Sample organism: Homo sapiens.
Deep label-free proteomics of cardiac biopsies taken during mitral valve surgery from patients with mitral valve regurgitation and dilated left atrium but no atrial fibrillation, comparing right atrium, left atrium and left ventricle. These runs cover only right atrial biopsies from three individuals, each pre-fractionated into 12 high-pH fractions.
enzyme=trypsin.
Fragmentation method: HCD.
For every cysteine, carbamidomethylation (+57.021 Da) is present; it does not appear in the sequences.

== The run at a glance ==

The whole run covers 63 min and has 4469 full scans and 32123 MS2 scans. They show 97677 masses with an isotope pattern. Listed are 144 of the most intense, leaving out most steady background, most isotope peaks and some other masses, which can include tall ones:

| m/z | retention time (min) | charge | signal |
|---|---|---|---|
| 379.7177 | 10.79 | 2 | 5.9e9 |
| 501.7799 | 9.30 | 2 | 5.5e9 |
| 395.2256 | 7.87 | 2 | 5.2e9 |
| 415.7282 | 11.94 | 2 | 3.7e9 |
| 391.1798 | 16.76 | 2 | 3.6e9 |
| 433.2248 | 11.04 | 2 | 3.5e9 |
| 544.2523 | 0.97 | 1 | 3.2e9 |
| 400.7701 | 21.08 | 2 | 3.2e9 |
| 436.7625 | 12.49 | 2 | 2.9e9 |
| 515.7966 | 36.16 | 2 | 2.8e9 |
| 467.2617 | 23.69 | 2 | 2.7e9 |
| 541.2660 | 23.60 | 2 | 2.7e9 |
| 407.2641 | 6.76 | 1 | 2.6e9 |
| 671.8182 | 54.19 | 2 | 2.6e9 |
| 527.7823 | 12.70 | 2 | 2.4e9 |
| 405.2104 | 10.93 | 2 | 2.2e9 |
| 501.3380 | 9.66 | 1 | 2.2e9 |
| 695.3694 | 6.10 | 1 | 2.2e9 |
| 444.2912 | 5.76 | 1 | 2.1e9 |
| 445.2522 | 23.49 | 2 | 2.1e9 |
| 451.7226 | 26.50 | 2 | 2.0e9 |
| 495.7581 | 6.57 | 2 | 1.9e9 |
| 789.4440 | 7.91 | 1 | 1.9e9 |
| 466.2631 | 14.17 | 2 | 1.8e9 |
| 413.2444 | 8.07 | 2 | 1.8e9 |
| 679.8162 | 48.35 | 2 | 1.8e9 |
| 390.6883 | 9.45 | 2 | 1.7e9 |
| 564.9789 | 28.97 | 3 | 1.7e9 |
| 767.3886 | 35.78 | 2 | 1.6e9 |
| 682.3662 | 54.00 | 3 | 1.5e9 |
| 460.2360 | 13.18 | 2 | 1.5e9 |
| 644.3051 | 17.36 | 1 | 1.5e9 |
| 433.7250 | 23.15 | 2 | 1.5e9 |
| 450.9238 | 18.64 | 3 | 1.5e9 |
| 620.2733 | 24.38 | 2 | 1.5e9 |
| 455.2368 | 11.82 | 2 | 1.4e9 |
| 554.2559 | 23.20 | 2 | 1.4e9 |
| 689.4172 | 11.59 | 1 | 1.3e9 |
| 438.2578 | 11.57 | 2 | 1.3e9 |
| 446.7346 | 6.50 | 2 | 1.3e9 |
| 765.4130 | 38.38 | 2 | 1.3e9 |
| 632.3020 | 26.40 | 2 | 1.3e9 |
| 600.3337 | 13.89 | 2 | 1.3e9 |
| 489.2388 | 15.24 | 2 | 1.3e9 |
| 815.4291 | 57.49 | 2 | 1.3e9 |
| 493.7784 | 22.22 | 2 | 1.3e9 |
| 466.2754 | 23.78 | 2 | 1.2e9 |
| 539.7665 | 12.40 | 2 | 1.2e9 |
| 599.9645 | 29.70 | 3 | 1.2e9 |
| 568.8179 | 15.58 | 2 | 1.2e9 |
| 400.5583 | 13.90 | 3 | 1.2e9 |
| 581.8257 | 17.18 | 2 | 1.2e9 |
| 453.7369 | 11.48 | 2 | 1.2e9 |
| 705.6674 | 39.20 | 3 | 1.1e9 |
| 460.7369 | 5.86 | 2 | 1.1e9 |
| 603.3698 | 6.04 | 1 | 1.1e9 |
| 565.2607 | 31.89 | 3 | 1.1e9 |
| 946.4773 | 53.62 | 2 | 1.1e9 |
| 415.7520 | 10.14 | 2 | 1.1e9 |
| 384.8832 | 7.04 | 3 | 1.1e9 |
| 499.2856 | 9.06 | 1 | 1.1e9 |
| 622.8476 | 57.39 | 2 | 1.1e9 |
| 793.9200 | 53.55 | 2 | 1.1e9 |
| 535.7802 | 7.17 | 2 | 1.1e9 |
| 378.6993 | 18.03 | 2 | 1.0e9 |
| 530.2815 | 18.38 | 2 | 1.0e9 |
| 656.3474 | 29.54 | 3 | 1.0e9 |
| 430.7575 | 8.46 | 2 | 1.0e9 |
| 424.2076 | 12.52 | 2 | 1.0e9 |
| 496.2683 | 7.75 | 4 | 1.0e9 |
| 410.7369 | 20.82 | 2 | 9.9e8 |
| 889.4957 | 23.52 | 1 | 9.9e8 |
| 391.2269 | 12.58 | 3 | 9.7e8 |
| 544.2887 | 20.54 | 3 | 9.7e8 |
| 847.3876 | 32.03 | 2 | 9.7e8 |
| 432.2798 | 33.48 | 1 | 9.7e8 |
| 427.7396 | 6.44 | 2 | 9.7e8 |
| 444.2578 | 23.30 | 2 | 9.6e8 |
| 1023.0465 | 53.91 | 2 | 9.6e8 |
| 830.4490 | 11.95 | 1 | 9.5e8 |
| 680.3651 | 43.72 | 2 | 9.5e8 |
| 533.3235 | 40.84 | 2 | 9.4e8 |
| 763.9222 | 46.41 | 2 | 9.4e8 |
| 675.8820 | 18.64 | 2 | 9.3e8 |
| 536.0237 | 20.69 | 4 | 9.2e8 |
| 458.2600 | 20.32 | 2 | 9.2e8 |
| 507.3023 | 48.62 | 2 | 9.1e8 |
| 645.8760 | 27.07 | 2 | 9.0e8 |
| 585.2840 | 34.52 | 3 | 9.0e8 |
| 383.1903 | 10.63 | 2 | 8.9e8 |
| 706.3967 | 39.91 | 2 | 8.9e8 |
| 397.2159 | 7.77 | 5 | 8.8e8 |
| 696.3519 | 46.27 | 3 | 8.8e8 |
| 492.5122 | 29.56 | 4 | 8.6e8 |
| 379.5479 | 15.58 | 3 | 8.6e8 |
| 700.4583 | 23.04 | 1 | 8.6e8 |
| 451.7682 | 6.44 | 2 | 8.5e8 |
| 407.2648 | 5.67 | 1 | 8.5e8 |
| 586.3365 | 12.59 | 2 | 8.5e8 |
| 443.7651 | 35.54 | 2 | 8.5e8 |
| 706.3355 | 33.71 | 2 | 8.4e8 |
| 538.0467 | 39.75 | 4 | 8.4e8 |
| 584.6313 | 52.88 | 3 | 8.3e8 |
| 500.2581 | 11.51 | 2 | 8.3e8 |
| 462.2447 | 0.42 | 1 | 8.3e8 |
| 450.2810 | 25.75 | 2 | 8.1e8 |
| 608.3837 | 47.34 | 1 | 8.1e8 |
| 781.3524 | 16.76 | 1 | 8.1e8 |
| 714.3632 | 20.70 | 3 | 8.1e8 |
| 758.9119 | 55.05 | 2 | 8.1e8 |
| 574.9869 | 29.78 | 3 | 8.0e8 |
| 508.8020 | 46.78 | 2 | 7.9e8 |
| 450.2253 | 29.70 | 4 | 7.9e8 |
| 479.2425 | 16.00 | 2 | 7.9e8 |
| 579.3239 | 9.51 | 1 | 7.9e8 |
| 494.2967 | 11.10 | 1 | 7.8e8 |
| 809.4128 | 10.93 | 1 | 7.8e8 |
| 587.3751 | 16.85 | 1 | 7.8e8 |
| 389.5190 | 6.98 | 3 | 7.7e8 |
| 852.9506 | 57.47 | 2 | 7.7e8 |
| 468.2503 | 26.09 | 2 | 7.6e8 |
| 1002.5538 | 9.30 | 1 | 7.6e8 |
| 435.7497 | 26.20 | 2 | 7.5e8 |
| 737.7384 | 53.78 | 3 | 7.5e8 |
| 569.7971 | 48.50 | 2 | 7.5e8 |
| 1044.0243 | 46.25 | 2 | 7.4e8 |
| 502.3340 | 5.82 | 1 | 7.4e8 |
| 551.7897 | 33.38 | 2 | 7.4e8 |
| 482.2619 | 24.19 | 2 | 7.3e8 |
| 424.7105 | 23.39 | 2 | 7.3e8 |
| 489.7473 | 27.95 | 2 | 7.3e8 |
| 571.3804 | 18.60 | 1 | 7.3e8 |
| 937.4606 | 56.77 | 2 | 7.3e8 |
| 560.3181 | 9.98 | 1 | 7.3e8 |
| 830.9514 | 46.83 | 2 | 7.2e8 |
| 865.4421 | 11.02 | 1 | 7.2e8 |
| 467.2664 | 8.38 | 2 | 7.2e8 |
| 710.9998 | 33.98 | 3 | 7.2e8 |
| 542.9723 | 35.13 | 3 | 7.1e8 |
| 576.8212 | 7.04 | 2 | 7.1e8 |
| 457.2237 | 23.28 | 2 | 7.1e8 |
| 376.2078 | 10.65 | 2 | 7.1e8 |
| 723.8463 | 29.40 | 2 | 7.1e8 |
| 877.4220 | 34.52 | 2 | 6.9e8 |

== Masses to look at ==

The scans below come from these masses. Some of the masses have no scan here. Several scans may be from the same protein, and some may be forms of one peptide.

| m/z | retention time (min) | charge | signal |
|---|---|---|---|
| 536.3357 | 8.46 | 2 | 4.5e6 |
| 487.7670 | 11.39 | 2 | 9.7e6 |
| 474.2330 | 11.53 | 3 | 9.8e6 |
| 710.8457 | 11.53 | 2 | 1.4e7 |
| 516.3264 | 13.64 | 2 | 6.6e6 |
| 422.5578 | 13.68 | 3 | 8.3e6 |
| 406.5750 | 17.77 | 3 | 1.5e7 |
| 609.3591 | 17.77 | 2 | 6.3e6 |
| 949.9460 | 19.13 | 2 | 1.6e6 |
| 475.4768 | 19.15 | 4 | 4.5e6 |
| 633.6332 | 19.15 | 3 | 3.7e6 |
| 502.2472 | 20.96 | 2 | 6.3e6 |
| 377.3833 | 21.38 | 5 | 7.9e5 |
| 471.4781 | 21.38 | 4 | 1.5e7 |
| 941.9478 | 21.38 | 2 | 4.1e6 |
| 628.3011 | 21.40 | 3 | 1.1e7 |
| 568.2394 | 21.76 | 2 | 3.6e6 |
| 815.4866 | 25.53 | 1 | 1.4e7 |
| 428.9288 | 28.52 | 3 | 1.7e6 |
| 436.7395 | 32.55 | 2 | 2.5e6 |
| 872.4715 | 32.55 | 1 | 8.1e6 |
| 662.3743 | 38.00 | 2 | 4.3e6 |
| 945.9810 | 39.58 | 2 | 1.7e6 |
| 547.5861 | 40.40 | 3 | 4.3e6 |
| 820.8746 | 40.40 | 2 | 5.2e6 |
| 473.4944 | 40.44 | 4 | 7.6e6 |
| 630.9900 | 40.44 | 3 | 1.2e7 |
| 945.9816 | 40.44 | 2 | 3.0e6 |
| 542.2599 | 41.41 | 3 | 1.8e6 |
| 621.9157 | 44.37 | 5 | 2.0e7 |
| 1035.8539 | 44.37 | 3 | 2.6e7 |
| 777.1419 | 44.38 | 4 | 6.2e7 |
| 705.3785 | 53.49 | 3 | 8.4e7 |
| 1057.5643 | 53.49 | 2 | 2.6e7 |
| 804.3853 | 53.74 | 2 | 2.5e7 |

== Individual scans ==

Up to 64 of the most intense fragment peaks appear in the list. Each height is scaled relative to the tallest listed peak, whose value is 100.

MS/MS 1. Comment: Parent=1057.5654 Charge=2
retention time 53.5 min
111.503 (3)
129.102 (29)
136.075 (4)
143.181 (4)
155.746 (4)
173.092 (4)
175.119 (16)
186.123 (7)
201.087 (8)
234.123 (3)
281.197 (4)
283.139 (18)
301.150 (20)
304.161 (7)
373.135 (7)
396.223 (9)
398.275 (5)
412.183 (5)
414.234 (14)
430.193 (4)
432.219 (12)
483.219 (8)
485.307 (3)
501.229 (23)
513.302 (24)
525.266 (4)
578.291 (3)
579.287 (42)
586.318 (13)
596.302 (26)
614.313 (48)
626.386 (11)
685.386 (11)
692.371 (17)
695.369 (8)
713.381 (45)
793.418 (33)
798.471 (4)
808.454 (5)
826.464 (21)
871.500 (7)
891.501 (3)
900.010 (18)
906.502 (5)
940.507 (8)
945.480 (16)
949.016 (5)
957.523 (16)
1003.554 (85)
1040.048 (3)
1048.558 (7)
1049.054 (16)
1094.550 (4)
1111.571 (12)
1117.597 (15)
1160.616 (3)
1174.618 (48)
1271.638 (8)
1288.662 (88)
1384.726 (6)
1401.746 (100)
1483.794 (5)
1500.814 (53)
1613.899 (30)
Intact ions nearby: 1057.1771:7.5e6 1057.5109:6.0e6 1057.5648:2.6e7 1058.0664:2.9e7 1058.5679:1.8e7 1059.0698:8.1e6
Best match: AEN[Deamidated]GKLVINGNPITIFQER
Match probability: 99%
Source protein: Glyceraldehyde-3-phosphate dehydrogenase (GAPDH, P04406)
Peak labels:
175.119,y1
304.161,y2
432.219,y3
579.287,y4
692.371,y5
793.418,y6
906.502,y7
1003.554,y8
1117.597,y9
1174.618,y10
1288.662,y11
1401.746,y12
1500.814,y13
1613.899,y14
871.500,y15++
900.010,y16++
957.523,y17++
201.087,b2
373.135,b4
501.229,b5
614.313,b6
713.381,b7
826.464,b8
940.507,b9
1111.571,b11
1271.638,y11-NH3
1384.726,y12-NH3
1483.794,y13-NH3
891.501,y16-NH3++
949.016,y17-NH3++
483.219,b5-H2O
596.302,b6-H2O
695.369,b7-H2O
808.454,b8-H2O
1094.550,b11-NH3
173.092,a2
586.318,a6
685.386,a7
798.471,a8
1048.558,parent-H2O++
1049.054,parent-NH3++
186.123,internal-GK
301.150,internal-N[Deamidated]GK
398.275,internal-GKLV
414.234,internal-N[Deamidated]GKL
430.193,internal-EN[Deamidated]GK

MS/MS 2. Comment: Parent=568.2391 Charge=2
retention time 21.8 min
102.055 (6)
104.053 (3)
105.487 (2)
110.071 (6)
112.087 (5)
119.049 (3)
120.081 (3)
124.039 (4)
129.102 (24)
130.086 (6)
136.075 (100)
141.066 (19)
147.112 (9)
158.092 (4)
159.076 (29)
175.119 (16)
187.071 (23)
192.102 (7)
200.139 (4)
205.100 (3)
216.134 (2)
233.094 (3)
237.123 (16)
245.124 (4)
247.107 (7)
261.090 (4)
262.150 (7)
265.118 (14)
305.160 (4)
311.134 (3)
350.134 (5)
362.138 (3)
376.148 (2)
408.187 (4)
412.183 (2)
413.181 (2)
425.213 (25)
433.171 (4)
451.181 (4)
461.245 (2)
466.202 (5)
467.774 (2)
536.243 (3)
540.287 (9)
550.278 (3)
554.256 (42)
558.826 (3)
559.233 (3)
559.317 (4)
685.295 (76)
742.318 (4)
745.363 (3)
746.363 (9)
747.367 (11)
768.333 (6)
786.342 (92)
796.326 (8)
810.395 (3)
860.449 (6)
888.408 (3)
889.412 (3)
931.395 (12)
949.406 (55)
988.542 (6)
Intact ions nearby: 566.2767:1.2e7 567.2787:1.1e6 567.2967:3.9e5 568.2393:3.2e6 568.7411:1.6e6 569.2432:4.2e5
Best match: GEYTMEYSR
Match probability: 99%
Source protein: Elongation factor G, mitochondrial (GFM1, Q96RP9)
Peak labels:
175.119,y1
262.150,y2
425.213,y3
554.256,y4
685.295,y5
786.342,y6
949.406,y7
187.071,b2
350.134,b3
451.181,b4
158.092,y1-NH3
245.124,y2-NH3
408.187,y3-NH3
536.243,y4-H2O
768.333,y6-H2O
931.395,y7-H2O
466.202,y7-H2O++
433.171,b4-H2O
159.076,a2
559.233,parent-H2O++
205.100,internal-TM-CO
233.094,internal-TM
237.123,internal-YT-CO
247.107,internal-YT-H2O
261.090,internal-ME
265.118,internal-YT
362.138,internal-TME
102.055,immonium E
104.053,immonium M
112.087,immonium R-NH3
136.075,immonium Y

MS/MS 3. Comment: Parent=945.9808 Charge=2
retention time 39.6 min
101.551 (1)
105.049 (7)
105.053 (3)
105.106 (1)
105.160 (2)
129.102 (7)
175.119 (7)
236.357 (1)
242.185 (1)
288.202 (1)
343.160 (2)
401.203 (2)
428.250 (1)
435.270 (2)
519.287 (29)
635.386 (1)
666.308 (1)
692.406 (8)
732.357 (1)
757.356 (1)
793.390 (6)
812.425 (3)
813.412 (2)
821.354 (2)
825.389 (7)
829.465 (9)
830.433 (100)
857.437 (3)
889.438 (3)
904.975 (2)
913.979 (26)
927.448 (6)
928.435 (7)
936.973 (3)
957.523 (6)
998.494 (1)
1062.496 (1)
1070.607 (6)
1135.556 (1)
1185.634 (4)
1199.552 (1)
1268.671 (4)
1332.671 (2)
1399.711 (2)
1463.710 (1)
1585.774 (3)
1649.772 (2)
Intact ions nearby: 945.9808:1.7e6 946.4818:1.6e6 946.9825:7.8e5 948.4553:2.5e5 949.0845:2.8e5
Best match: LKGEMM[Oxidation]DLQHGSLFLR
Match probability: 95%
Source protein: L-lactate dehydrogenase A chain (LDHA, P00338)
Peak labels:
175.119,y1
288.202,y2
435.270,y3
635.386,y5
692.406,y6
829.465,y7
957.523,y8
1070.607,y9
1185.634,y10
1332.671,y11
1463.710,y12
732.357,y12++
1649.772,y14
825.389,y14++
889.438,y15++
242.185,b2
428.250,b4
821.354,b7
1062.496,b9
1199.552,b10
1268.671,y11-CH4SO
1399.711,y12-CH4SO
1585.774,y14-CH4SO
793.390,y14-CH4SO++
857.437,y15-CH4SO++
757.356,b7-CH4SO
998.494,b9-CH4SO
1135.556,b10-CH4SO
913.979,parent-CH4SO++
936.973,parent-H2O++

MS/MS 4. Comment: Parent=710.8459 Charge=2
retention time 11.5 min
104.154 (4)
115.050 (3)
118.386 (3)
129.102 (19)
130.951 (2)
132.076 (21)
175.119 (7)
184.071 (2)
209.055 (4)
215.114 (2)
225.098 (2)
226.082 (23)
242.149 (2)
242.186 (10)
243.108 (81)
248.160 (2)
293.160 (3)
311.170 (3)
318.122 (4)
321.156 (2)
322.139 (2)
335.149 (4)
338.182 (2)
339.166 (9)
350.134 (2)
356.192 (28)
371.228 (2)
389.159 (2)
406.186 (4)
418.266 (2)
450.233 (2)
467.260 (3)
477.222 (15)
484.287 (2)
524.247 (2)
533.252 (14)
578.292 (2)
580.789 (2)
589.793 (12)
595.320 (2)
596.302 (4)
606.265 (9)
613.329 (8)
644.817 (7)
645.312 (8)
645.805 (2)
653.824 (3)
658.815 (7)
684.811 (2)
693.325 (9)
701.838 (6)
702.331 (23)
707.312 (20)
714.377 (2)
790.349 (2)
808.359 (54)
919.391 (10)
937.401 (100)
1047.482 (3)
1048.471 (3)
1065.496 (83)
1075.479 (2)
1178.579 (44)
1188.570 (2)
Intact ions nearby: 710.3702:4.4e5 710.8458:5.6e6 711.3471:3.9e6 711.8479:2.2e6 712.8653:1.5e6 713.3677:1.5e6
Best match: NQLKETTEAACR
Match probability: 99%
Source protein: Glutathione S-transferase kappa 1 (GSTK1, Q9Y2Q3)
Peak labels:
175.119,y1
335.149,y2
406.186,y3
477.222,y4
606.265,y5
707.312,y6
808.359,y7
937.401,y8
1065.496,y9
533.252,y9++
1178.579,y10
589.793,y10++
653.824,y11++
243.108,b2
356.192,b3
484.287,b4
613.329,b5
714.377,b6
318.122,y2-NH3
389.159,y3-NH3
790.349,y7-H2O
919.391,y8-H2O
1047.482,y9-H2O
1048.471,y9-NH3
524.247,y9-H2O++
580.789,y10-H2O++
644.817,y11-H2O++
645.312,y11-NH3++
225.098,b2-H2O
226.082,b2-NH3
338.182,b3-H2O
339.166,b3-NH3
467.260,b4-NH3
595.320,b5-H2O
596.302,b5-NH3
215.114,a2
701.838,parent-H2O++
702.331,parent-NH3++
242.149,internal-QL
242.186,internal-LK
371.228,internal-LKE

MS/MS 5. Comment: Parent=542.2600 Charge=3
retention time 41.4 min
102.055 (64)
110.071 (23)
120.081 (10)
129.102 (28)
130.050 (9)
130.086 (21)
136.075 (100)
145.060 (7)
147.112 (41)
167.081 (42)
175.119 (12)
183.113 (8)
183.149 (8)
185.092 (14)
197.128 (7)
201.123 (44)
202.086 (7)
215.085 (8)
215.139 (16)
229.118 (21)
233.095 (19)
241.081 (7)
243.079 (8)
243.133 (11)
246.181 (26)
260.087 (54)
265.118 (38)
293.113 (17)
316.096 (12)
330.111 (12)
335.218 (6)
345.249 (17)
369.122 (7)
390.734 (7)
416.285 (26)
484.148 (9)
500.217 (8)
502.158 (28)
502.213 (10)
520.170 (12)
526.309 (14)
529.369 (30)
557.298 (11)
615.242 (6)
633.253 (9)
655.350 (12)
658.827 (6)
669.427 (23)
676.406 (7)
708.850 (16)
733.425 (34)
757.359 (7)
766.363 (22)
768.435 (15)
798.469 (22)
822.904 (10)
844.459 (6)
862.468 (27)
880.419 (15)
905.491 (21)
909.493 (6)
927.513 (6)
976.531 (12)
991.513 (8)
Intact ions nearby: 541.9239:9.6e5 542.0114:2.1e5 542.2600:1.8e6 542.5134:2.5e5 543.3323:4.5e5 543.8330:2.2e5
Best match: EMSGDLEEGM[Oxidation]LAVVK picked at isotope +1
Match probability: 99%
Source protein: Annexin A11 (ANXA11, P50995)
Peak labels:
147.112,y1
246.181,y2
345.249,y3
416.285,y4
529.369,y5
676.406,y6
733.425,y7
862.468,y8
991.513,y9
520.170,b5
633.253,b6
129.102,y1-H2O
130.086,y1-NH3
669.427,y7-CH4SO
798.469,y8-CH4SO
844.459,y8-H2O
927.513,y9-CH4SO
243.079,b2-H2O
330.111,b3-H2O
502.158,b5-H2O
615.242,b6-H2O
102.055,a1
233.095,a2
260.087,internal-SGD

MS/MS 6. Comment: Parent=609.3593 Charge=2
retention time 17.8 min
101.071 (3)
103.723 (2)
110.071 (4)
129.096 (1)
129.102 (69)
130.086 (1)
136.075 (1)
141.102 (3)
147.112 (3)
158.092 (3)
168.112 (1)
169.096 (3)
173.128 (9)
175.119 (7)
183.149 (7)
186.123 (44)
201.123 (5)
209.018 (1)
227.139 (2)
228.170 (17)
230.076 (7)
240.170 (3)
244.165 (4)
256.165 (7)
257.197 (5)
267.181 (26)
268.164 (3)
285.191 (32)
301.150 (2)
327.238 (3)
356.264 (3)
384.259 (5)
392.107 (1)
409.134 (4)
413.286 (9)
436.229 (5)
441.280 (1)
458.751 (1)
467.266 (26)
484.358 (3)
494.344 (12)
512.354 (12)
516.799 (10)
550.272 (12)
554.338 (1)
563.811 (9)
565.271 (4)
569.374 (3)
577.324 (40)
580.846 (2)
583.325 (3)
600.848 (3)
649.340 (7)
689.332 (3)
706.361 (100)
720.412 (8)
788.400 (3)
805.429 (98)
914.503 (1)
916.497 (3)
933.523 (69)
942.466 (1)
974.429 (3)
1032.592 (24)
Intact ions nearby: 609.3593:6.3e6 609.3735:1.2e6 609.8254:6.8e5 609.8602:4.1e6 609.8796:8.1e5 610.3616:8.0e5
Best match: GKVKVGVNGFGR
Match probability: 99%
Source protein: Glyceraldehyde-3-phosphate dehydrogenase (GAPDH, P04406)
Peak labels:
175.119,y1
436.229,y4
550.272,y5
649.340,y6
706.361,y7
805.429,y8
933.523,y9
467.266,y9++
1032.592,y10
516.799,y10++
580.846,y11++
186.123,b2
285.191,b3
413.286,b4
512.354,b5
569.374,b6
158.092,y1-NH3
689.332,y7-NH3
788.400,y8-NH3
916.497,y9-NH3
458.751,y9-NH3++
168.112,b2-H2O
169.096,b2-NH3
267.181,b3-H2O
268.164,b3-NH3
494.344,b5-H2O
257.197,a3
484.358,a5
600.848,parent-NH3++
228.170,internal-KV
256.165,internal-VGV
327.238,internal-VKV
356.264,internal-KVK
384.259,internal-VKVG

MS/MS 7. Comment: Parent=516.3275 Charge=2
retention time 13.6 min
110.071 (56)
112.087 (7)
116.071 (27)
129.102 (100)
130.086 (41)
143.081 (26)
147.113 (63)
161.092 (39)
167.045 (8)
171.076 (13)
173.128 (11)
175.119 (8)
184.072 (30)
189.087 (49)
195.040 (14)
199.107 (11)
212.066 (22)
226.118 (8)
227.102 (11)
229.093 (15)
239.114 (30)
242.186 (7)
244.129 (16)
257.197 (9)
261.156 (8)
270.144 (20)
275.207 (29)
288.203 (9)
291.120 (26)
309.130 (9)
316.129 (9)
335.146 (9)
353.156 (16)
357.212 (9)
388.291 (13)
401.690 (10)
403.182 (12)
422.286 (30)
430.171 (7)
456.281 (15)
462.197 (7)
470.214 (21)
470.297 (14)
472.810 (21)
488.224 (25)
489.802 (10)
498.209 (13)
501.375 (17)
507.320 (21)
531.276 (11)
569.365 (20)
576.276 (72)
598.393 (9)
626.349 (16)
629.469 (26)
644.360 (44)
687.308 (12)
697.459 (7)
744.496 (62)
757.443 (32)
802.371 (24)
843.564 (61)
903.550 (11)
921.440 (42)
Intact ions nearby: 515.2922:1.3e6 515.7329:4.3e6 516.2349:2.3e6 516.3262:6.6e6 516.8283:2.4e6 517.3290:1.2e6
Best match: STVDKLIKK
Match probability: 99%
Source protein: Sodium/calcium exchanger 1 (SLC8A1, P32418)
Peak labels:
147.113,y1
275.207,y2
388.291,y3
501.375,y4
629.469,y5
744.496,y6
843.564,y7
422.286,y7++
472.810,y8++
189.087,b2
403.182,b4
531.276,b5
644.360,b6
757.443,b7
129.102,y1-H2O
130.086,y1-NH3
257.197,y2-H2O
171.076,b2-H2O
270.144,b3-H2O
626.349,b6-H2O
161.092,a2
507.320,parent-H2O++
242.186,internal-KL
244.129,internal-DK
357.212,internal-DKL
456.281,internal-VDKL
470.297,internal-DKLI

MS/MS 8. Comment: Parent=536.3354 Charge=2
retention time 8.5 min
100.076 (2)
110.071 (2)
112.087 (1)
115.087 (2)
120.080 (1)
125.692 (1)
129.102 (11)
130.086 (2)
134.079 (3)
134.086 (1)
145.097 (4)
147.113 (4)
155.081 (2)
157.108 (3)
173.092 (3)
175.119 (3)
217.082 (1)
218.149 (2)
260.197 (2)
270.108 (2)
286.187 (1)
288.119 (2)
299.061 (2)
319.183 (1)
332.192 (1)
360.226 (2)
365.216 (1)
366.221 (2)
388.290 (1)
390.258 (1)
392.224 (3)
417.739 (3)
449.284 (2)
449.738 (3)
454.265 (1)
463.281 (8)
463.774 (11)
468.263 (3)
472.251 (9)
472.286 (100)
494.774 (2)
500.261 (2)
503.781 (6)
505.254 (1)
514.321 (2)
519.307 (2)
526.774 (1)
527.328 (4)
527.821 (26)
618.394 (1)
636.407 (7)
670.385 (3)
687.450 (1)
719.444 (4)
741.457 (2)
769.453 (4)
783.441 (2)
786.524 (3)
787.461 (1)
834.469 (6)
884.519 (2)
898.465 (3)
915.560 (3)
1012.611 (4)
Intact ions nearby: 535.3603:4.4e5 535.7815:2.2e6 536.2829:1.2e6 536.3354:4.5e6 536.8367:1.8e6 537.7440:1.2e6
Best match: REVITAVRK
Match probability: 99%
Source protein: Collagen alpha-3(VI) chain (COL6A3, P12111)
Peak labels:
147.113,y1
687.450,y6
786.524,y7
915.560,y8
670.385,b6
769.453,b7
463.281,b8++
129.102,y1-H2O
130.086,y1-NH3
286.187,y2-NH3
741.457,a7
527.328,parent-H2O++
527.821,parent-NH3++
112.087,immonium R-NH3

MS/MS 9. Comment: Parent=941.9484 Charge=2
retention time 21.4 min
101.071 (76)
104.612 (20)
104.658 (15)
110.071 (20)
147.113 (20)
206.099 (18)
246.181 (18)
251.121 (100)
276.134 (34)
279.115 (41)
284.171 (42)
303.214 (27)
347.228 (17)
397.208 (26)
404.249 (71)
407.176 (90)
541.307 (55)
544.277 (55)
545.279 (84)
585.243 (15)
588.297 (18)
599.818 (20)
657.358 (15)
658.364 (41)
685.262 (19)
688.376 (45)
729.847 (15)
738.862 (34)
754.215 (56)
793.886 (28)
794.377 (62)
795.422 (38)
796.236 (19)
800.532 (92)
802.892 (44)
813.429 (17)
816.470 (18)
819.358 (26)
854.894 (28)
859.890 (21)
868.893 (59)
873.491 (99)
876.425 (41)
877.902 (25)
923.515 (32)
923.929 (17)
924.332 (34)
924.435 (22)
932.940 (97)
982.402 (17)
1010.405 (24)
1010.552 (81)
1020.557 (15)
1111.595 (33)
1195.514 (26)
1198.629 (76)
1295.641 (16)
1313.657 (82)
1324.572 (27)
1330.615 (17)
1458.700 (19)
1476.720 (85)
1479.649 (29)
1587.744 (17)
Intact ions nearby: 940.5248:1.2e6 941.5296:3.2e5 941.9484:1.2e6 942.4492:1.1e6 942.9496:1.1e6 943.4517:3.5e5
Best match: MFQYDSTHGKFHGTVK
Match probability: 99%
Source protein: Glyceraldehyde-3-phosphate dehydrogenase (GAPDH, P04406)
Peak labels:
147.113,y1
246.181,y2
347.228,y3
404.249,y4
541.307,y5
688.376,y6
816.470,y7
873.491,y8
1010.552,y9
1111.595,y10
1198.629,y11
599.818,y11++
1313.657,y12
1476.720,y13
738.862,y13++
802.892,y14++
876.425,y15++
279.115,b2
407.176,b3
685.262,b5
1010.405,b8
1195.514,b10
1479.649,b12
819.358,b14++
868.893,b15++
1295.641,y12-H2O
1458.700,y13-H2O
1587.744,y14-NH3
793.886,y14-H2O++
794.377,y14-NH3++
1324.572,b11-H2O
859.890,b15-H2O++
251.121,a2
982.402,a8
932.940,parent-H2O++
276.134,internal-FQ
101.071,immonium Q
110.071,immonium H

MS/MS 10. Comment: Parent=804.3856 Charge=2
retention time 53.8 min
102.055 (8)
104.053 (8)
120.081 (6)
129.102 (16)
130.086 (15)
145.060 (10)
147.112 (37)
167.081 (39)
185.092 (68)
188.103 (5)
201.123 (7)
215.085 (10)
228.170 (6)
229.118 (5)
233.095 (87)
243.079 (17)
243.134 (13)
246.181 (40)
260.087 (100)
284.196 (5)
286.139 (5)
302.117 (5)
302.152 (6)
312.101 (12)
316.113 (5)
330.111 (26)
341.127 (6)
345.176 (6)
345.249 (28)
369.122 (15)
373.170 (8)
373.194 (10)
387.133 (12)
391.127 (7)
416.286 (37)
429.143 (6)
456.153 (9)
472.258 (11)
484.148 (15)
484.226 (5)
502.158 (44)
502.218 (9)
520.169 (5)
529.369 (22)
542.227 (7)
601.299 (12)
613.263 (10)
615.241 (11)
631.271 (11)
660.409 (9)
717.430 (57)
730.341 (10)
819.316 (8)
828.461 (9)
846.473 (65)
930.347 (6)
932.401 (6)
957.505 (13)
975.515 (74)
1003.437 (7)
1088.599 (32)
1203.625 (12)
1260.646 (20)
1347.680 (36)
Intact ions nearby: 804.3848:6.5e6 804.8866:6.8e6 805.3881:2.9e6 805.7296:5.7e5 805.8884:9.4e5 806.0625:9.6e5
Best match: EMSGDLEEGMLAVVK
Match probability: 99%
Source protein: Annexin A11 (ANXA11, P50995)
Peak labels:
147.112,y1
246.181,y2
345.249,y3
416.286,y4
529.369,y5
660.409,y6
717.430,y7
846.473,y8
975.515,y9
1088.599,y10
1203.625,y11
1260.646,y12
1347.680,y13
520.169,b5
129.102,y1-H2O
130.086,y1-NH3
228.170,y2-H2O
828.461,y8-H2O
957.505,y9-H2O
243.079,b2-H2O
330.111,b3-H2O
387.133,b4-H2O
502.158,b5-H2O
615.241,b6-H2O
930.347,b9-H2O
102.055,a1
233.095,a2
145.060,internal-SG
201.123,internal-DL-CO
229.118,internal-DL
243.134,internal-LE
260.087,internal-SGD
284.196,internal-LAV
286.139,internal-GDL
302.152,internal-GML
316.113,internal-EEG
373.170,internal-SGDL
391.127,internal-MSGD
104.053,immonium M

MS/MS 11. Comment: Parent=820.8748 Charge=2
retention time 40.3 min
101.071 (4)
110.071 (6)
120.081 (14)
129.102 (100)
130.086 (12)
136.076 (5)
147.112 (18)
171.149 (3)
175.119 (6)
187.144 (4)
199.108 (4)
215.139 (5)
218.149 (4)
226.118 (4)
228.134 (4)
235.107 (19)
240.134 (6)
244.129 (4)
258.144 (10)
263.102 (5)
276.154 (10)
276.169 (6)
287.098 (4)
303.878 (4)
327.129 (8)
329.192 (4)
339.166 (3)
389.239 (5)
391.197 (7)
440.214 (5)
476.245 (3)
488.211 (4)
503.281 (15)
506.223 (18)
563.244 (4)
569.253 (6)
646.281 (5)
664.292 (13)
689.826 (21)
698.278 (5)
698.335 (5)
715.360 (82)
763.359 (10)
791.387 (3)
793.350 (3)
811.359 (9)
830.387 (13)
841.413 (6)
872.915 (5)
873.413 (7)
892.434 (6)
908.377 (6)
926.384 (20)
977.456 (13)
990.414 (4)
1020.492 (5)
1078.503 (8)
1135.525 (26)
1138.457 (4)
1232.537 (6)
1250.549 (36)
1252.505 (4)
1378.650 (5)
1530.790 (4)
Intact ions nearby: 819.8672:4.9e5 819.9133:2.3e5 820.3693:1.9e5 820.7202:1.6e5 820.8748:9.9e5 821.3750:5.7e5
Best match: DFKDGTFDPDNLEK
Match probability: 99%
Source protein: Large ribosomal subunit protein mL41 (MRPL41, Q8IXM3)
Peak labels:
147.112,y1
276.154,y2
389.239,y3
503.281,y4
715.360,y6
830.387,y7
977.456,y8
1078.503,y9
1135.525,y10
1250.549,y11
1378.650,y12
689.826,y12++
763.359,y13++
263.102,b2
391.197,b3
506.223,b4
563.244,b5
664.292,b6
811.359,b7
926.384,b8
1138.457,b10
1252.505,b11
129.102,y1-H2O
130.086,y1-NH3
258.144,y2-H2O
698.335,y6-NH3
1232.537,y11-H2O
488.211,b4-H2O
646.281,b6-H2O
793.350,b7-H2O
908.377,b8-H2O
235.107,a2
228.134,internal-NL
244.129,internal-KD
276.169,internal-FK
327.129,internal-PDN
440.214,internal-PDNL
569.253,internal-PDNLE
120.081,immonium F

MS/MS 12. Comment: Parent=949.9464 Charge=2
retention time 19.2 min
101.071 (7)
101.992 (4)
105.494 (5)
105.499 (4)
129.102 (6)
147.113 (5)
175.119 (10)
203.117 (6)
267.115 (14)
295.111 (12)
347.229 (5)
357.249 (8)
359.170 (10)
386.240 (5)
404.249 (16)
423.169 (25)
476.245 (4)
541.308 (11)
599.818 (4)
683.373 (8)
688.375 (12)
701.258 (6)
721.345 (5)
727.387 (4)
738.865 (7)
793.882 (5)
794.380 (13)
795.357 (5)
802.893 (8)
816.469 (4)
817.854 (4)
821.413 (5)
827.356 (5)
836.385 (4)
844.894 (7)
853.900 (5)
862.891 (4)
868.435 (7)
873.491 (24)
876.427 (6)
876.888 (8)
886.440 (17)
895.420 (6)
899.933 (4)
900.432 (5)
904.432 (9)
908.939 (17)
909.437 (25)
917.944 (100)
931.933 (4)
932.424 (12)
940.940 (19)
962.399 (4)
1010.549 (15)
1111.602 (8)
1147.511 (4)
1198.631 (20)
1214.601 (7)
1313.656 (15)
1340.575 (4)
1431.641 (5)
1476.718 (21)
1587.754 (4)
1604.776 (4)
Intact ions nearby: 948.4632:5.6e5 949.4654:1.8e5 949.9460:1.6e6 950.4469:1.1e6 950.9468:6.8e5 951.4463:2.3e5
Relative to scan 9, the neutral mass is about 16.00 Da heavier. Shared peaks include scan 9's y10, y11, y11++, y12, y13, y13++, y14++ and y15++. Shifted by that mass, divided by the ion's charge: that scan's b2 to 295.111, b3 to 423.169, b5 to 701.258, b14++ to 827.356, b15++ to 876.888.
Best match: M[Oxidation]FQYDSTHGKFHGTVK
Match probability: 99%
Source protein: Glyceraldehyde-3-phosphate dehydrogenase (GAPDH, P04406)
Peak labels:
147.113,y1
347.229,y3
404.249,y4
541.308,y5
688.375,y6
816.469,y7
873.491,y8
1010.549,y9
1111.602,y10
1198.631,y11
599.818,y11++
1313.656,y12
1476.718,y13
738.865,y13++
1604.776,y14
802.893,y14++
876.427,y15++
295.111,b2
423.169,b3
701.258,b5
827.356,b14++
876.888,b15++
129.102,y1-H2O
386.240,y4-H2O
1587.754,y14-NH3
793.882,y14-H2O++
794.380,y14-NH3++
359.170,b3-CH4SO
962.399,b8-CH4SO
1147.511,b10-CH4SO
1340.575,b11-H2O
1431.641,b12-CH4SO
267.115,a2
917.944,parent-CH4SO++
940.940,parent-H2O++
101.071,immonium Q

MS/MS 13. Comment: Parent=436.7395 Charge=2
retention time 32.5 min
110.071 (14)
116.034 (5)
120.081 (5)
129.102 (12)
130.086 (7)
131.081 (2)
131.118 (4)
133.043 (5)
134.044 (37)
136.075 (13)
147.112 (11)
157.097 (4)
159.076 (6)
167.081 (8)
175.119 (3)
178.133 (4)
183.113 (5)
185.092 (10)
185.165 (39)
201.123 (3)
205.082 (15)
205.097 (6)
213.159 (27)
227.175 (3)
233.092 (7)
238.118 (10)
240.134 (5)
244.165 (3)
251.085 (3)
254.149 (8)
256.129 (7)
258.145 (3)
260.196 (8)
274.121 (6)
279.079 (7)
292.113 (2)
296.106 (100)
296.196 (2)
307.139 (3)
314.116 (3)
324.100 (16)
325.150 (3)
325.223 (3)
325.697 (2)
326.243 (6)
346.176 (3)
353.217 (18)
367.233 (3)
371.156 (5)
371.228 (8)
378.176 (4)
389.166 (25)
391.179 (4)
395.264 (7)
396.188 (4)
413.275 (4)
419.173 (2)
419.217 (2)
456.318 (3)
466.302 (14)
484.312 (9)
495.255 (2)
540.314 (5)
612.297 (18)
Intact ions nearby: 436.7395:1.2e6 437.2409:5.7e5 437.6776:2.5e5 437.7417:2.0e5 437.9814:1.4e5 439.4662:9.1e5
Best match: VIISAPSAD
Match probability: 99%
Source protein: Glyceraldehyde-3-phosphate dehydrogenase (GAPDH, P04406)
Peak labels:
134.044,y1
205.082,y2
292.113,y3
389.166,y4
213.159,b2
326.243,b3
413.275,b4
484.312,b5
116.034,y1-H2O
371.156,y4-H2O
395.264,b4-H2O
466.302,b5-H2O
185.165,a2
456.318,a5
238.118,internal-SAP-H2O
256.129,internal-SAP

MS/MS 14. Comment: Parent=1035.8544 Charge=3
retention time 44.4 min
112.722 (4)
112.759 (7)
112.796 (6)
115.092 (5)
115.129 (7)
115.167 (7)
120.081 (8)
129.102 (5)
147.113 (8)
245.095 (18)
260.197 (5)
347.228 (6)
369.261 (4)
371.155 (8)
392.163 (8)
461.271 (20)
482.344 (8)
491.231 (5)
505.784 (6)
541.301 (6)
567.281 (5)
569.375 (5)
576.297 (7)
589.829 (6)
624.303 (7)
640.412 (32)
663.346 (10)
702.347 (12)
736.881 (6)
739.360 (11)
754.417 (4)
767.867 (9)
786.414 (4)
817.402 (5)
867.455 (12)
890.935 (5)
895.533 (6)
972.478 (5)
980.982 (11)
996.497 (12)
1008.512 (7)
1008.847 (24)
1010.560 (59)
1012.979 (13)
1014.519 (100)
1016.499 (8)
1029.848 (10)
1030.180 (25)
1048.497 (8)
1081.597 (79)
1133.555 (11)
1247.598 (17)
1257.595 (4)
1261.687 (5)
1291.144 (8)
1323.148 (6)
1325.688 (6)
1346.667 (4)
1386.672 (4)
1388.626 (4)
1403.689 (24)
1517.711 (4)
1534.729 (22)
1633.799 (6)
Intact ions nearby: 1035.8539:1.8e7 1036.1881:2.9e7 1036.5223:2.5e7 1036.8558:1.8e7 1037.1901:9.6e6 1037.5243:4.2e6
Best match: RVIISAPSADAPM[Oxidation]FVMGVNHEKYDNSLK
Match probability: 99%
Source protein: Glyceraldehyde-3-phosphate dehydrogenase (GAPDH, P04406)
Peak labels:
147.113,y1
260.197,y2
347.228,y3
461.271,y4
576.297,y5
739.360,y6
867.455,y7
996.497,y8
1133.555,y9
567.281,y9++
1247.598,y10
624.303,y10++
1346.667,y11
1403.689,y12
702.347,y12++
1534.729,y13
767.867,y13++
1633.799,y14
817.402,y14++
890.935,y15++
1012.979,y17++
1048.497,y18++
369.261,b3
482.344,b4
569.375,b5
640.412,b6
895.533,b9
1010.560,b10
505.784,b10++
1081.597,b11
541.301,b11++
589.829,b12++
1325.688,b13
663.346,b13++
736.881,b14++
786.414,b15++
1323.148,b24++
129.102,y1-H2O
1386.672,y12-NH3
1517.711,y13-NH3
980.982,y17-CH4SO++
1016.499,y18-CH4SO++
120.081,b2-NH3++
1261.687,b13-CH4SO
1014.519,parent-CH4SO+++
1029.848,parent-H2O+++
1030.180,parent-NH3+++
245.095,internal-PM[Oxidation]
371.155,internal-PSAD
392.163,internal-PM[Oxidation]F
491.231,internal-PM[Oxidation]FV

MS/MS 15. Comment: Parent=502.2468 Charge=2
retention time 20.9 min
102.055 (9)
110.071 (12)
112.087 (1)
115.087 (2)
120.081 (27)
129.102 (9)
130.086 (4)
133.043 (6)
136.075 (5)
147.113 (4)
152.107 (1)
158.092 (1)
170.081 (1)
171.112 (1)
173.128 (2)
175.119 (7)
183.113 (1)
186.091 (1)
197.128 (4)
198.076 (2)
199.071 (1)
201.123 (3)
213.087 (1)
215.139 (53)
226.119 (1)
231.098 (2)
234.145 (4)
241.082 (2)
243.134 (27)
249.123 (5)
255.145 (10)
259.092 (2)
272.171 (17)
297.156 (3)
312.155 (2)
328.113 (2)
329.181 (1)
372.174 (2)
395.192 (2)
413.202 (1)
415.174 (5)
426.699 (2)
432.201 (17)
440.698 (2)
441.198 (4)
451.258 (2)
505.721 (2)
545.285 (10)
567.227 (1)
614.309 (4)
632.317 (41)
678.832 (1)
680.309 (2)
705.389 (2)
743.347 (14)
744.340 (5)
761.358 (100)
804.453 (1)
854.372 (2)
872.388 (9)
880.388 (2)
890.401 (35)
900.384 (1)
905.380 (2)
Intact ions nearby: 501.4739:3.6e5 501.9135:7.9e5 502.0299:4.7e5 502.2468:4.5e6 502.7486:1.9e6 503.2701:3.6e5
Best match: LEESLCPR
Match probability: 99%
Source protein: E3 ubiquitin-protein ligase TRIM47 (TRIM47, Q96LD4)
Peak labels:
175.119,y1
272.171,y2
432.201,y3
545.285,y4
632.317,y5
761.358,y6
890.401,y7
243.134,b2
372.174,b3
158.092,y1-NH3
255.145,y2-NH3
415.174,y3-NH3
614.309,y5-H2O
743.347,y6-H2O
872.388,y7-H2O
441.198,b4-H2O
215.139,a2
173.128,internal-SL-CO
183.113,internal-SL-H2O
201.123,internal-SL
231.098,internal-EE-CO
241.082,internal-EE-H2O
259.092,internal-EE
102.055,immonium E
112.087,immonium R-NH3
133.043,immonium C(cam)

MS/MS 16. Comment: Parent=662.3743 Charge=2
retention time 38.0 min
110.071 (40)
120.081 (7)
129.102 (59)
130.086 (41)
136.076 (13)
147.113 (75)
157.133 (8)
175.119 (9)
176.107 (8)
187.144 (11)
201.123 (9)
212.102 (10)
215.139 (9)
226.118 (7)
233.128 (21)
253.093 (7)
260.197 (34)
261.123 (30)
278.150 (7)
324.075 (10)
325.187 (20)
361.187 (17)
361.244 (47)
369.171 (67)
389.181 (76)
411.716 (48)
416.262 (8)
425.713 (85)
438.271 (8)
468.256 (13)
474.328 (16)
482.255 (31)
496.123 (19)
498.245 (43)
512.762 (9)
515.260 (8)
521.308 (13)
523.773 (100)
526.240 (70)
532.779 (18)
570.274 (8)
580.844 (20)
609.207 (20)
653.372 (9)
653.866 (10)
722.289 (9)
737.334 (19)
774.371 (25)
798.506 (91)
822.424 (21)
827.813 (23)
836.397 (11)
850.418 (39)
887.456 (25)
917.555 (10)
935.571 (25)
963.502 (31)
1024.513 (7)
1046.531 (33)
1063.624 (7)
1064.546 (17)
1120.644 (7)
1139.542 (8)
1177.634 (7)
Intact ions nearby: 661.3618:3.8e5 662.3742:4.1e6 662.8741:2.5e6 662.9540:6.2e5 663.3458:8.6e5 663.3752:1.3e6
Best match: none found

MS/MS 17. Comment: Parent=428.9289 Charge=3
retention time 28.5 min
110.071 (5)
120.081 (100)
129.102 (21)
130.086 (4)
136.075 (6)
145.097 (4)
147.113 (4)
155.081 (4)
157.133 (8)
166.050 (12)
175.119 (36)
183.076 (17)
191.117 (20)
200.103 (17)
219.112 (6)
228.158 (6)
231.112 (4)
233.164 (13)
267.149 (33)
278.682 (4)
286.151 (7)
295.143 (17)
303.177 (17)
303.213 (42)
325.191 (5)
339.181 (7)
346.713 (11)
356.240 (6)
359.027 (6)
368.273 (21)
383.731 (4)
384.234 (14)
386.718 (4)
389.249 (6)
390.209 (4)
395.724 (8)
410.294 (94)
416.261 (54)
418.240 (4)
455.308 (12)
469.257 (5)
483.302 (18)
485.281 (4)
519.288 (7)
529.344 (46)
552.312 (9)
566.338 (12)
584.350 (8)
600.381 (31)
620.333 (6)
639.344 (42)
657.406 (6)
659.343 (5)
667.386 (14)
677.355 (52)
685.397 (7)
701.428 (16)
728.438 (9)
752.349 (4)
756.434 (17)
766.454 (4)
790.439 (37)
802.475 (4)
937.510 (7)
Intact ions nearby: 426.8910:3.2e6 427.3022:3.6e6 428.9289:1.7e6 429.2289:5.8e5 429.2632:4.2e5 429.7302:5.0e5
Best match: GRGLVTTAIIQR
Match probability: 99%
Source protein: Translation initiation factor IF-2, mitochondrial (MTIF2, P46199)
Peak labels:
175.119,y1
303.177,y2
416.261,y3
529.344,y4
600.381,y5
701.428,y6
802.475,y7
384.234,b4
483.302,b5
584.350,b6
685.397,b7
756.434,b8
286.151,y2-NH3
566.338,b6-H2O
667.386,b7-H2O
356.240,a4
455.308,a5
657.406,a7
728.438,a8

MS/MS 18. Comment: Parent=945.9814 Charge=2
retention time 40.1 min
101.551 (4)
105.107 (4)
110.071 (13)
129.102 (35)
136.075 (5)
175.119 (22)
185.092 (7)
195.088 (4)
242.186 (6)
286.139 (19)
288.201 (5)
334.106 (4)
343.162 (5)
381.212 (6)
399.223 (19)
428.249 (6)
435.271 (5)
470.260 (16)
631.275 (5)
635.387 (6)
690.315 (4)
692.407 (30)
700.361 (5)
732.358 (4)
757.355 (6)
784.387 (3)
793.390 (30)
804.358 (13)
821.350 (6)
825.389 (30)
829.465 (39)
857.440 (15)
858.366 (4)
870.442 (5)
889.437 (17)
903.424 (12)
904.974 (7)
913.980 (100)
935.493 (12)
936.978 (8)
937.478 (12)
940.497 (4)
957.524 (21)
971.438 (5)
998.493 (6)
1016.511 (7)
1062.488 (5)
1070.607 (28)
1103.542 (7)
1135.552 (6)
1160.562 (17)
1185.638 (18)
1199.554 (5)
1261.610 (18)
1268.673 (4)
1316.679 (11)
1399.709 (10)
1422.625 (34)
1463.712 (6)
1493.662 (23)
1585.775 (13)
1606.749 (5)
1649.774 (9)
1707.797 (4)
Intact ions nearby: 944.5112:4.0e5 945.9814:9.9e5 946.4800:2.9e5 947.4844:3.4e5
Same precursor as scan 3. A modification may sit on another residue here, which would move the fragments between the two sites. The peaks in common include scan 3's y8, y9, y10, y12, y12++, y14, y14++ and y15++.
Best match: LKGEM[Oxidation]MDLQHGSLFLR
Match probability: 95%
Other candidates: LKGEMM[Oxidation]DLQHGSLFLR 5%
Positional isomers that this scan does not fully resolve.
Source protein: L-lactate dehydrogenase A chain (LDHA, P00338)
Peak labels, taking the likeliest candidate:
175.119,y1
288.201,y2
435.271,y3
635.387,y5
692.407,y6
829.465,y7
957.524,y8
1070.607,y9
1185.638,y10
1316.679,y11
1463.712,y12
732.358,y12++
1649.774,y14
825.389,y14++
889.437,y15++
242.186,b2
428.249,b4
821.350,b7
1062.488,b9
1199.554,b10
940.497,y8-NH3
470.260,y8-H2O++
1399.709,y12-CH4SO
700.361,y12-CH4SO++
1585.775,y14-CH4SO
793.390,y14-CH4SO++
857.440,y15-CH4SO++
757.355,b7-CH4SO
870.442,b8-CH4SO
998.493,b9-CH4SO
1135.552,b10-CH4SO
913.980,parent-CH4SO++
936.978,parent-H2O++
195.088,internal-HG
334.106,internal-GEM[Oxidation]
110.071,immonium H
937.478,parent-H2O++ M+1

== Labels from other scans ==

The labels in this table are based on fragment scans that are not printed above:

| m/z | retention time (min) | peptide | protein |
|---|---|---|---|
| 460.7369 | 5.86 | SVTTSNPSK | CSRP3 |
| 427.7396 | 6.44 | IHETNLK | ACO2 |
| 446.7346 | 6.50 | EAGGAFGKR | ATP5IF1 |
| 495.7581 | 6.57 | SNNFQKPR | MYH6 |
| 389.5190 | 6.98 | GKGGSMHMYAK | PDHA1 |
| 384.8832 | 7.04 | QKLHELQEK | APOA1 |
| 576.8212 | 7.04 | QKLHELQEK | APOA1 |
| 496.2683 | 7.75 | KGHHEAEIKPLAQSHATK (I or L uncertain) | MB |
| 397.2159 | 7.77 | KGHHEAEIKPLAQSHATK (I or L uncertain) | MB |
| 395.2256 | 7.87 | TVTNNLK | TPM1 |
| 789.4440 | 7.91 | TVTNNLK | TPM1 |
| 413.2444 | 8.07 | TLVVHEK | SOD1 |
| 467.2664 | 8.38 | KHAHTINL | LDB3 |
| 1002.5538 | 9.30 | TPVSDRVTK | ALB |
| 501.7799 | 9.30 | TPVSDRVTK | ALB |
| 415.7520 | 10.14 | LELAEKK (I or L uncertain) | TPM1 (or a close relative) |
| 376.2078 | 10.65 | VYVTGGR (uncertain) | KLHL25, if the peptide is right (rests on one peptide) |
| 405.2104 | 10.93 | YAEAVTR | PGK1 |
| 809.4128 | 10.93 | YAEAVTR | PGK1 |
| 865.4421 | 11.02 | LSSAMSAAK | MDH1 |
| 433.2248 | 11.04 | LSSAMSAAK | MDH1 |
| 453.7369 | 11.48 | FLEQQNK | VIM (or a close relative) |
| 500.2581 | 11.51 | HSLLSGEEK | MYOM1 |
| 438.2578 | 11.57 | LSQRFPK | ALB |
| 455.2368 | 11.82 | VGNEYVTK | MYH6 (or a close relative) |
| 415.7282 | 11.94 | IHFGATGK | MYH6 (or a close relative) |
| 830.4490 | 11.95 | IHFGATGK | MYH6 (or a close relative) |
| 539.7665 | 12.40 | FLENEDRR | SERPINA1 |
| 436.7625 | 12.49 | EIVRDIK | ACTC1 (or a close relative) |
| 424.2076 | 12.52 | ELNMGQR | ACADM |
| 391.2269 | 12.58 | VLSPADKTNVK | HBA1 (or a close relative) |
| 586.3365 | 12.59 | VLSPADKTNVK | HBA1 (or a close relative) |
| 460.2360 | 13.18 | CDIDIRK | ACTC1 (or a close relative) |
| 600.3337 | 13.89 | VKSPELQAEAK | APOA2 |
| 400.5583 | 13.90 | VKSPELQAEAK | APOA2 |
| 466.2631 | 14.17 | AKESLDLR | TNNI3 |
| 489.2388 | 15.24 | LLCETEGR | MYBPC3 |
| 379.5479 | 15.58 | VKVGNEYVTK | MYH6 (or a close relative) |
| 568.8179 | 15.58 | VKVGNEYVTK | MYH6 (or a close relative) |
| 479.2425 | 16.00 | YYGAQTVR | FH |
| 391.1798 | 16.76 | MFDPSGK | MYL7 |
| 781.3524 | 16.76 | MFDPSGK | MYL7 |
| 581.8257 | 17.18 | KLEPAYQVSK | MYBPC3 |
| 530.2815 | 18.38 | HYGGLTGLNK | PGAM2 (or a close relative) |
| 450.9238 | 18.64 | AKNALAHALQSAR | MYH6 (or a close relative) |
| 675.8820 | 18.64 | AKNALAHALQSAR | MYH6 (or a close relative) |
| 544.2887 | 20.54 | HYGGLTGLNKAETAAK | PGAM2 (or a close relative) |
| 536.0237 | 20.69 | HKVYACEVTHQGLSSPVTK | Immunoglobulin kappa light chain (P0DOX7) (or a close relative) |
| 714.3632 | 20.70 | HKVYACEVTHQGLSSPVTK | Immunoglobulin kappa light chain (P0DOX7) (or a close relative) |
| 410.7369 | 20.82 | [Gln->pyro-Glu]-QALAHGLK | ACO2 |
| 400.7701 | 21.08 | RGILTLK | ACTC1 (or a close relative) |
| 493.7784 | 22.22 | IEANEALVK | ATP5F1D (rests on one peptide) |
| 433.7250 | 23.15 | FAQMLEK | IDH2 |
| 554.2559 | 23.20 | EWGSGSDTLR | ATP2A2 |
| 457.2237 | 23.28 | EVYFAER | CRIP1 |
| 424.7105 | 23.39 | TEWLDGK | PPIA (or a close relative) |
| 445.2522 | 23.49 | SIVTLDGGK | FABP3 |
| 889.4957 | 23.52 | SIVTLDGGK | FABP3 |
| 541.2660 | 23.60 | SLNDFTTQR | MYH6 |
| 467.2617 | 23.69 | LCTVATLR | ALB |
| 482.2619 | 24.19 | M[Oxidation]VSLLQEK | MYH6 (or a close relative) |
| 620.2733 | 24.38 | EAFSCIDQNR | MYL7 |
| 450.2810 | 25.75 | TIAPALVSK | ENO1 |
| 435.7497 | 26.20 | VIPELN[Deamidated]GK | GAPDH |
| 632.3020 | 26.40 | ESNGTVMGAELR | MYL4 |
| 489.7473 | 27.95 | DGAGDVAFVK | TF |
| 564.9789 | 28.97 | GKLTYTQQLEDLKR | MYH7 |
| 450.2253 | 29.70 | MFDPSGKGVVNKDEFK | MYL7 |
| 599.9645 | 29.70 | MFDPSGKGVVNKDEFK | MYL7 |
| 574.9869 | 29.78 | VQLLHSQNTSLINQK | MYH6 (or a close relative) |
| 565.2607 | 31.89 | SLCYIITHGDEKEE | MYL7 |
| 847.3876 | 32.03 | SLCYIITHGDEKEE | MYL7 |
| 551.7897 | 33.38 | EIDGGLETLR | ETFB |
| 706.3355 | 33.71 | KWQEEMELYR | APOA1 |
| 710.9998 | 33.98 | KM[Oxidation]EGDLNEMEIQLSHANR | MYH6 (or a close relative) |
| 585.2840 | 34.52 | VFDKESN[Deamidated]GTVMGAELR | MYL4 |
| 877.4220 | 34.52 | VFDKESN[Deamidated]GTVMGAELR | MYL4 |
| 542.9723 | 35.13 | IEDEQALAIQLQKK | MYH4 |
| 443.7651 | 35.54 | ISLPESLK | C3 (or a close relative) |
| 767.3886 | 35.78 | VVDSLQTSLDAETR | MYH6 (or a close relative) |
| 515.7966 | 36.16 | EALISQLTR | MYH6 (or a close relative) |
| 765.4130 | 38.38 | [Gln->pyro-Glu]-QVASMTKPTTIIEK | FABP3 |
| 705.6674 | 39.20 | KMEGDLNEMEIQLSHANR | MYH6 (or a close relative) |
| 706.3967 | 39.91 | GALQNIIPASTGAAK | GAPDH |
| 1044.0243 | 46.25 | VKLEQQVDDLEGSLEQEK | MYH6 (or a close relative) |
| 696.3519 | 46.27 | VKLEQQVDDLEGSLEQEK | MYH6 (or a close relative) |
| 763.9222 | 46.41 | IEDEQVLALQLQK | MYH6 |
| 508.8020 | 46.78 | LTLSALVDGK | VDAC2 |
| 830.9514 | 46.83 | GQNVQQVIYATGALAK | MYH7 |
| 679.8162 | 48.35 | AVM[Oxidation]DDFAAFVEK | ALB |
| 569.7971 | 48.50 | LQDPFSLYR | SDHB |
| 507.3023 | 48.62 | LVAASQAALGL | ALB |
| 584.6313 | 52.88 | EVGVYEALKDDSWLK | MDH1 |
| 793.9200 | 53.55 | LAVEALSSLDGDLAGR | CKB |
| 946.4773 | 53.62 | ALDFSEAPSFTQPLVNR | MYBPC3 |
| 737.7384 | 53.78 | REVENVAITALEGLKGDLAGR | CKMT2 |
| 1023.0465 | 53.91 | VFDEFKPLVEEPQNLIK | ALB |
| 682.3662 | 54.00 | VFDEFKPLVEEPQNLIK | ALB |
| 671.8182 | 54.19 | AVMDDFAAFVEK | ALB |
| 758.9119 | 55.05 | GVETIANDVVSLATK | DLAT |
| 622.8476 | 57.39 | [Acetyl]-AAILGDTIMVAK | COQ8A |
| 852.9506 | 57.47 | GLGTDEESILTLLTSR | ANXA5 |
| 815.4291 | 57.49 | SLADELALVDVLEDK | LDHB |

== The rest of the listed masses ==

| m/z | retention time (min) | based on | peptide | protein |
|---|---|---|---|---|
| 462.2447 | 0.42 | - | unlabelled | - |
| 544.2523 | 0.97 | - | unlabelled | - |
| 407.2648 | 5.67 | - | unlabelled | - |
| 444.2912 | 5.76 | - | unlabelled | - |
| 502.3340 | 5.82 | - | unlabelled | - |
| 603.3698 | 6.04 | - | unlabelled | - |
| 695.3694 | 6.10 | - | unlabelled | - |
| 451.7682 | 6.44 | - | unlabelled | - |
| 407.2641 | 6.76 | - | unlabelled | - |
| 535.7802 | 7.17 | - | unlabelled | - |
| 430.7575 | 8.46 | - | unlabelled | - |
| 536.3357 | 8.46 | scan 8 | REVITAVRK | COL6A3 |
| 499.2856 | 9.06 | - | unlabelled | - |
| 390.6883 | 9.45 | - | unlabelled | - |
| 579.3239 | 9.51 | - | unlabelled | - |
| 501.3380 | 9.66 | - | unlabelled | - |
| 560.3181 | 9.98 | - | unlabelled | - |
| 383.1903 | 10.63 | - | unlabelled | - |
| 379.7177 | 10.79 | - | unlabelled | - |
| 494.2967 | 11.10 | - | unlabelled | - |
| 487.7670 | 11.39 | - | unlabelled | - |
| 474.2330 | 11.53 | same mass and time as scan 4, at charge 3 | NQLKETTEAACR | GSTK1 |
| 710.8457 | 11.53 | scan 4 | NQLKETTEAACR | GSTK1 |
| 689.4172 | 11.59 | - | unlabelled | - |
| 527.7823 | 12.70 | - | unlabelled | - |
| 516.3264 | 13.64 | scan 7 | STVDKLIKK | SLC8A1 |
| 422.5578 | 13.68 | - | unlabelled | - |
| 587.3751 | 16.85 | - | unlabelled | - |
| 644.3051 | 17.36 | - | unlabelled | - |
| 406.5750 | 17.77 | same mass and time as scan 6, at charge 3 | GKVKVGVNGFGR | GAPDH |
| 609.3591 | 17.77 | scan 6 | GKVKVGVNGFGR | GAPDH |
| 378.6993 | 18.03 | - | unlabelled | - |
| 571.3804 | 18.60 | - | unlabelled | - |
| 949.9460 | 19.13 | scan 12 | M[Oxidation]FQYDSTHGKFHGTVK | GAPDH |
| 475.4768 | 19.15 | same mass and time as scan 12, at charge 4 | M[Oxidation]FQYDSTHGKFHGTVK | GAPDH |
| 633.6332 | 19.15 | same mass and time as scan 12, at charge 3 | M[Oxidation]FQYDSTHGKFHGTVK | GAPDH |
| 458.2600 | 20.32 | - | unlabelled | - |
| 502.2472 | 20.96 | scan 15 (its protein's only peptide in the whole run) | LEESLCPR | TRIM47 (rests on one peptide) |
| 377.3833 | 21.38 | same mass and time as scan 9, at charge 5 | MFQYDSTHGKFHGTVK | GAPDH |
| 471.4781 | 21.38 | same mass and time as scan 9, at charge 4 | MFQYDSTHGKFHGTVK | GAPDH |
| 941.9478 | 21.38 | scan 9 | MFQYDSTHGKFHGTVK | GAPDH |
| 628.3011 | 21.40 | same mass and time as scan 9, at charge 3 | MFQYDSTHGKFHGTVK | GAPDH |
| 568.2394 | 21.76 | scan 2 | GEYTMEYSR | GFM1 |
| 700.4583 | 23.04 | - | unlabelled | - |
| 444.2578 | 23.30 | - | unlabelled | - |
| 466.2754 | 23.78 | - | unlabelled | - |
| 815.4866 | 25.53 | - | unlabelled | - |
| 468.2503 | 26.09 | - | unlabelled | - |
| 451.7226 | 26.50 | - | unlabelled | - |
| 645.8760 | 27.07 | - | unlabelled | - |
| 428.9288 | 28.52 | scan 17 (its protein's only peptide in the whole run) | GRGLVTTAIIQR | MTIF2 (rests on one peptide) |
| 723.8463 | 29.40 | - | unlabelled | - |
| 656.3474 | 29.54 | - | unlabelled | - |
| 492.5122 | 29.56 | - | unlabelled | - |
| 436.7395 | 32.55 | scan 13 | VIISAPSAD | GAPDH |
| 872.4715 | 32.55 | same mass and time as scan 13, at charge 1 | VIISAPSAD | GAPDH |
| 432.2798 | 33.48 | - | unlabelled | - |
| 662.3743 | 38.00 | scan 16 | unlabelled | - |
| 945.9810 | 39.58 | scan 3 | LKGEMM[Oxidation]DLQHGSLFLR | LDHA |
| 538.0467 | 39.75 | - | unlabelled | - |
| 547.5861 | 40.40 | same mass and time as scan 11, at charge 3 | DFKDGTFDPDNLEK | MRPL41 |
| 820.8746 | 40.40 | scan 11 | DFKDGTFDPDNLEK | MRPL41 |
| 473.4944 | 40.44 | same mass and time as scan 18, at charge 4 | LKGEM[Oxidation]MDLQHGSLFLR (site uncertain) | LDHA |
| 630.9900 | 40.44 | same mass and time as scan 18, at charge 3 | LKGEM[Oxidation]MDLQHGSLFLR (site uncertain) | LDHA |
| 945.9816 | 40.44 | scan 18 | LKGEM[Oxidation]MDLQHGSLFLR (site uncertain) | LDHA |
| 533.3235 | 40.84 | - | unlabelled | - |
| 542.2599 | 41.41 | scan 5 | EMSGDLEEGM[Oxidation]LAVVK picked at isotope +1 | ANXA11 |
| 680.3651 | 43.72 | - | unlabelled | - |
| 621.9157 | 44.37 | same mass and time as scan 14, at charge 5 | RVIISAPSADAPM[Oxidation]FVMGVNHEKYDNSLK | GAPDH |
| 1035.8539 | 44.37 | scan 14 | RVIISAPSADAPM[Oxidation]FVMGVNHEKYDNSLK | GAPDH |
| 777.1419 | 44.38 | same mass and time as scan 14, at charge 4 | RVIISAPSADAPM[Oxidation]FVMGVNHEKYDNSLK | GAPDH |
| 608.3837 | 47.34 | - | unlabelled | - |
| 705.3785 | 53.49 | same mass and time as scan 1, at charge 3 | AEN[Deamidated]GKLVINGNPITIFQER | GAPDH |
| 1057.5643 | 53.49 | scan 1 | AEN[Deamidated]GKLVINGNPITIFQER | GAPDH |
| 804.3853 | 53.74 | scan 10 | EMSGDLEEGMLAVVK | ANXA11 |
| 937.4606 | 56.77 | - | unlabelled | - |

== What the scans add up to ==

- Scans 1, 6, 9, 12, 13 and 14: 5 peptides of Glyceraldehyde-3-phosphate dehydrogenase (GAPDH, P04406). These scans cover residues 2-13, 46-80 and 118-145 of its 335 residues.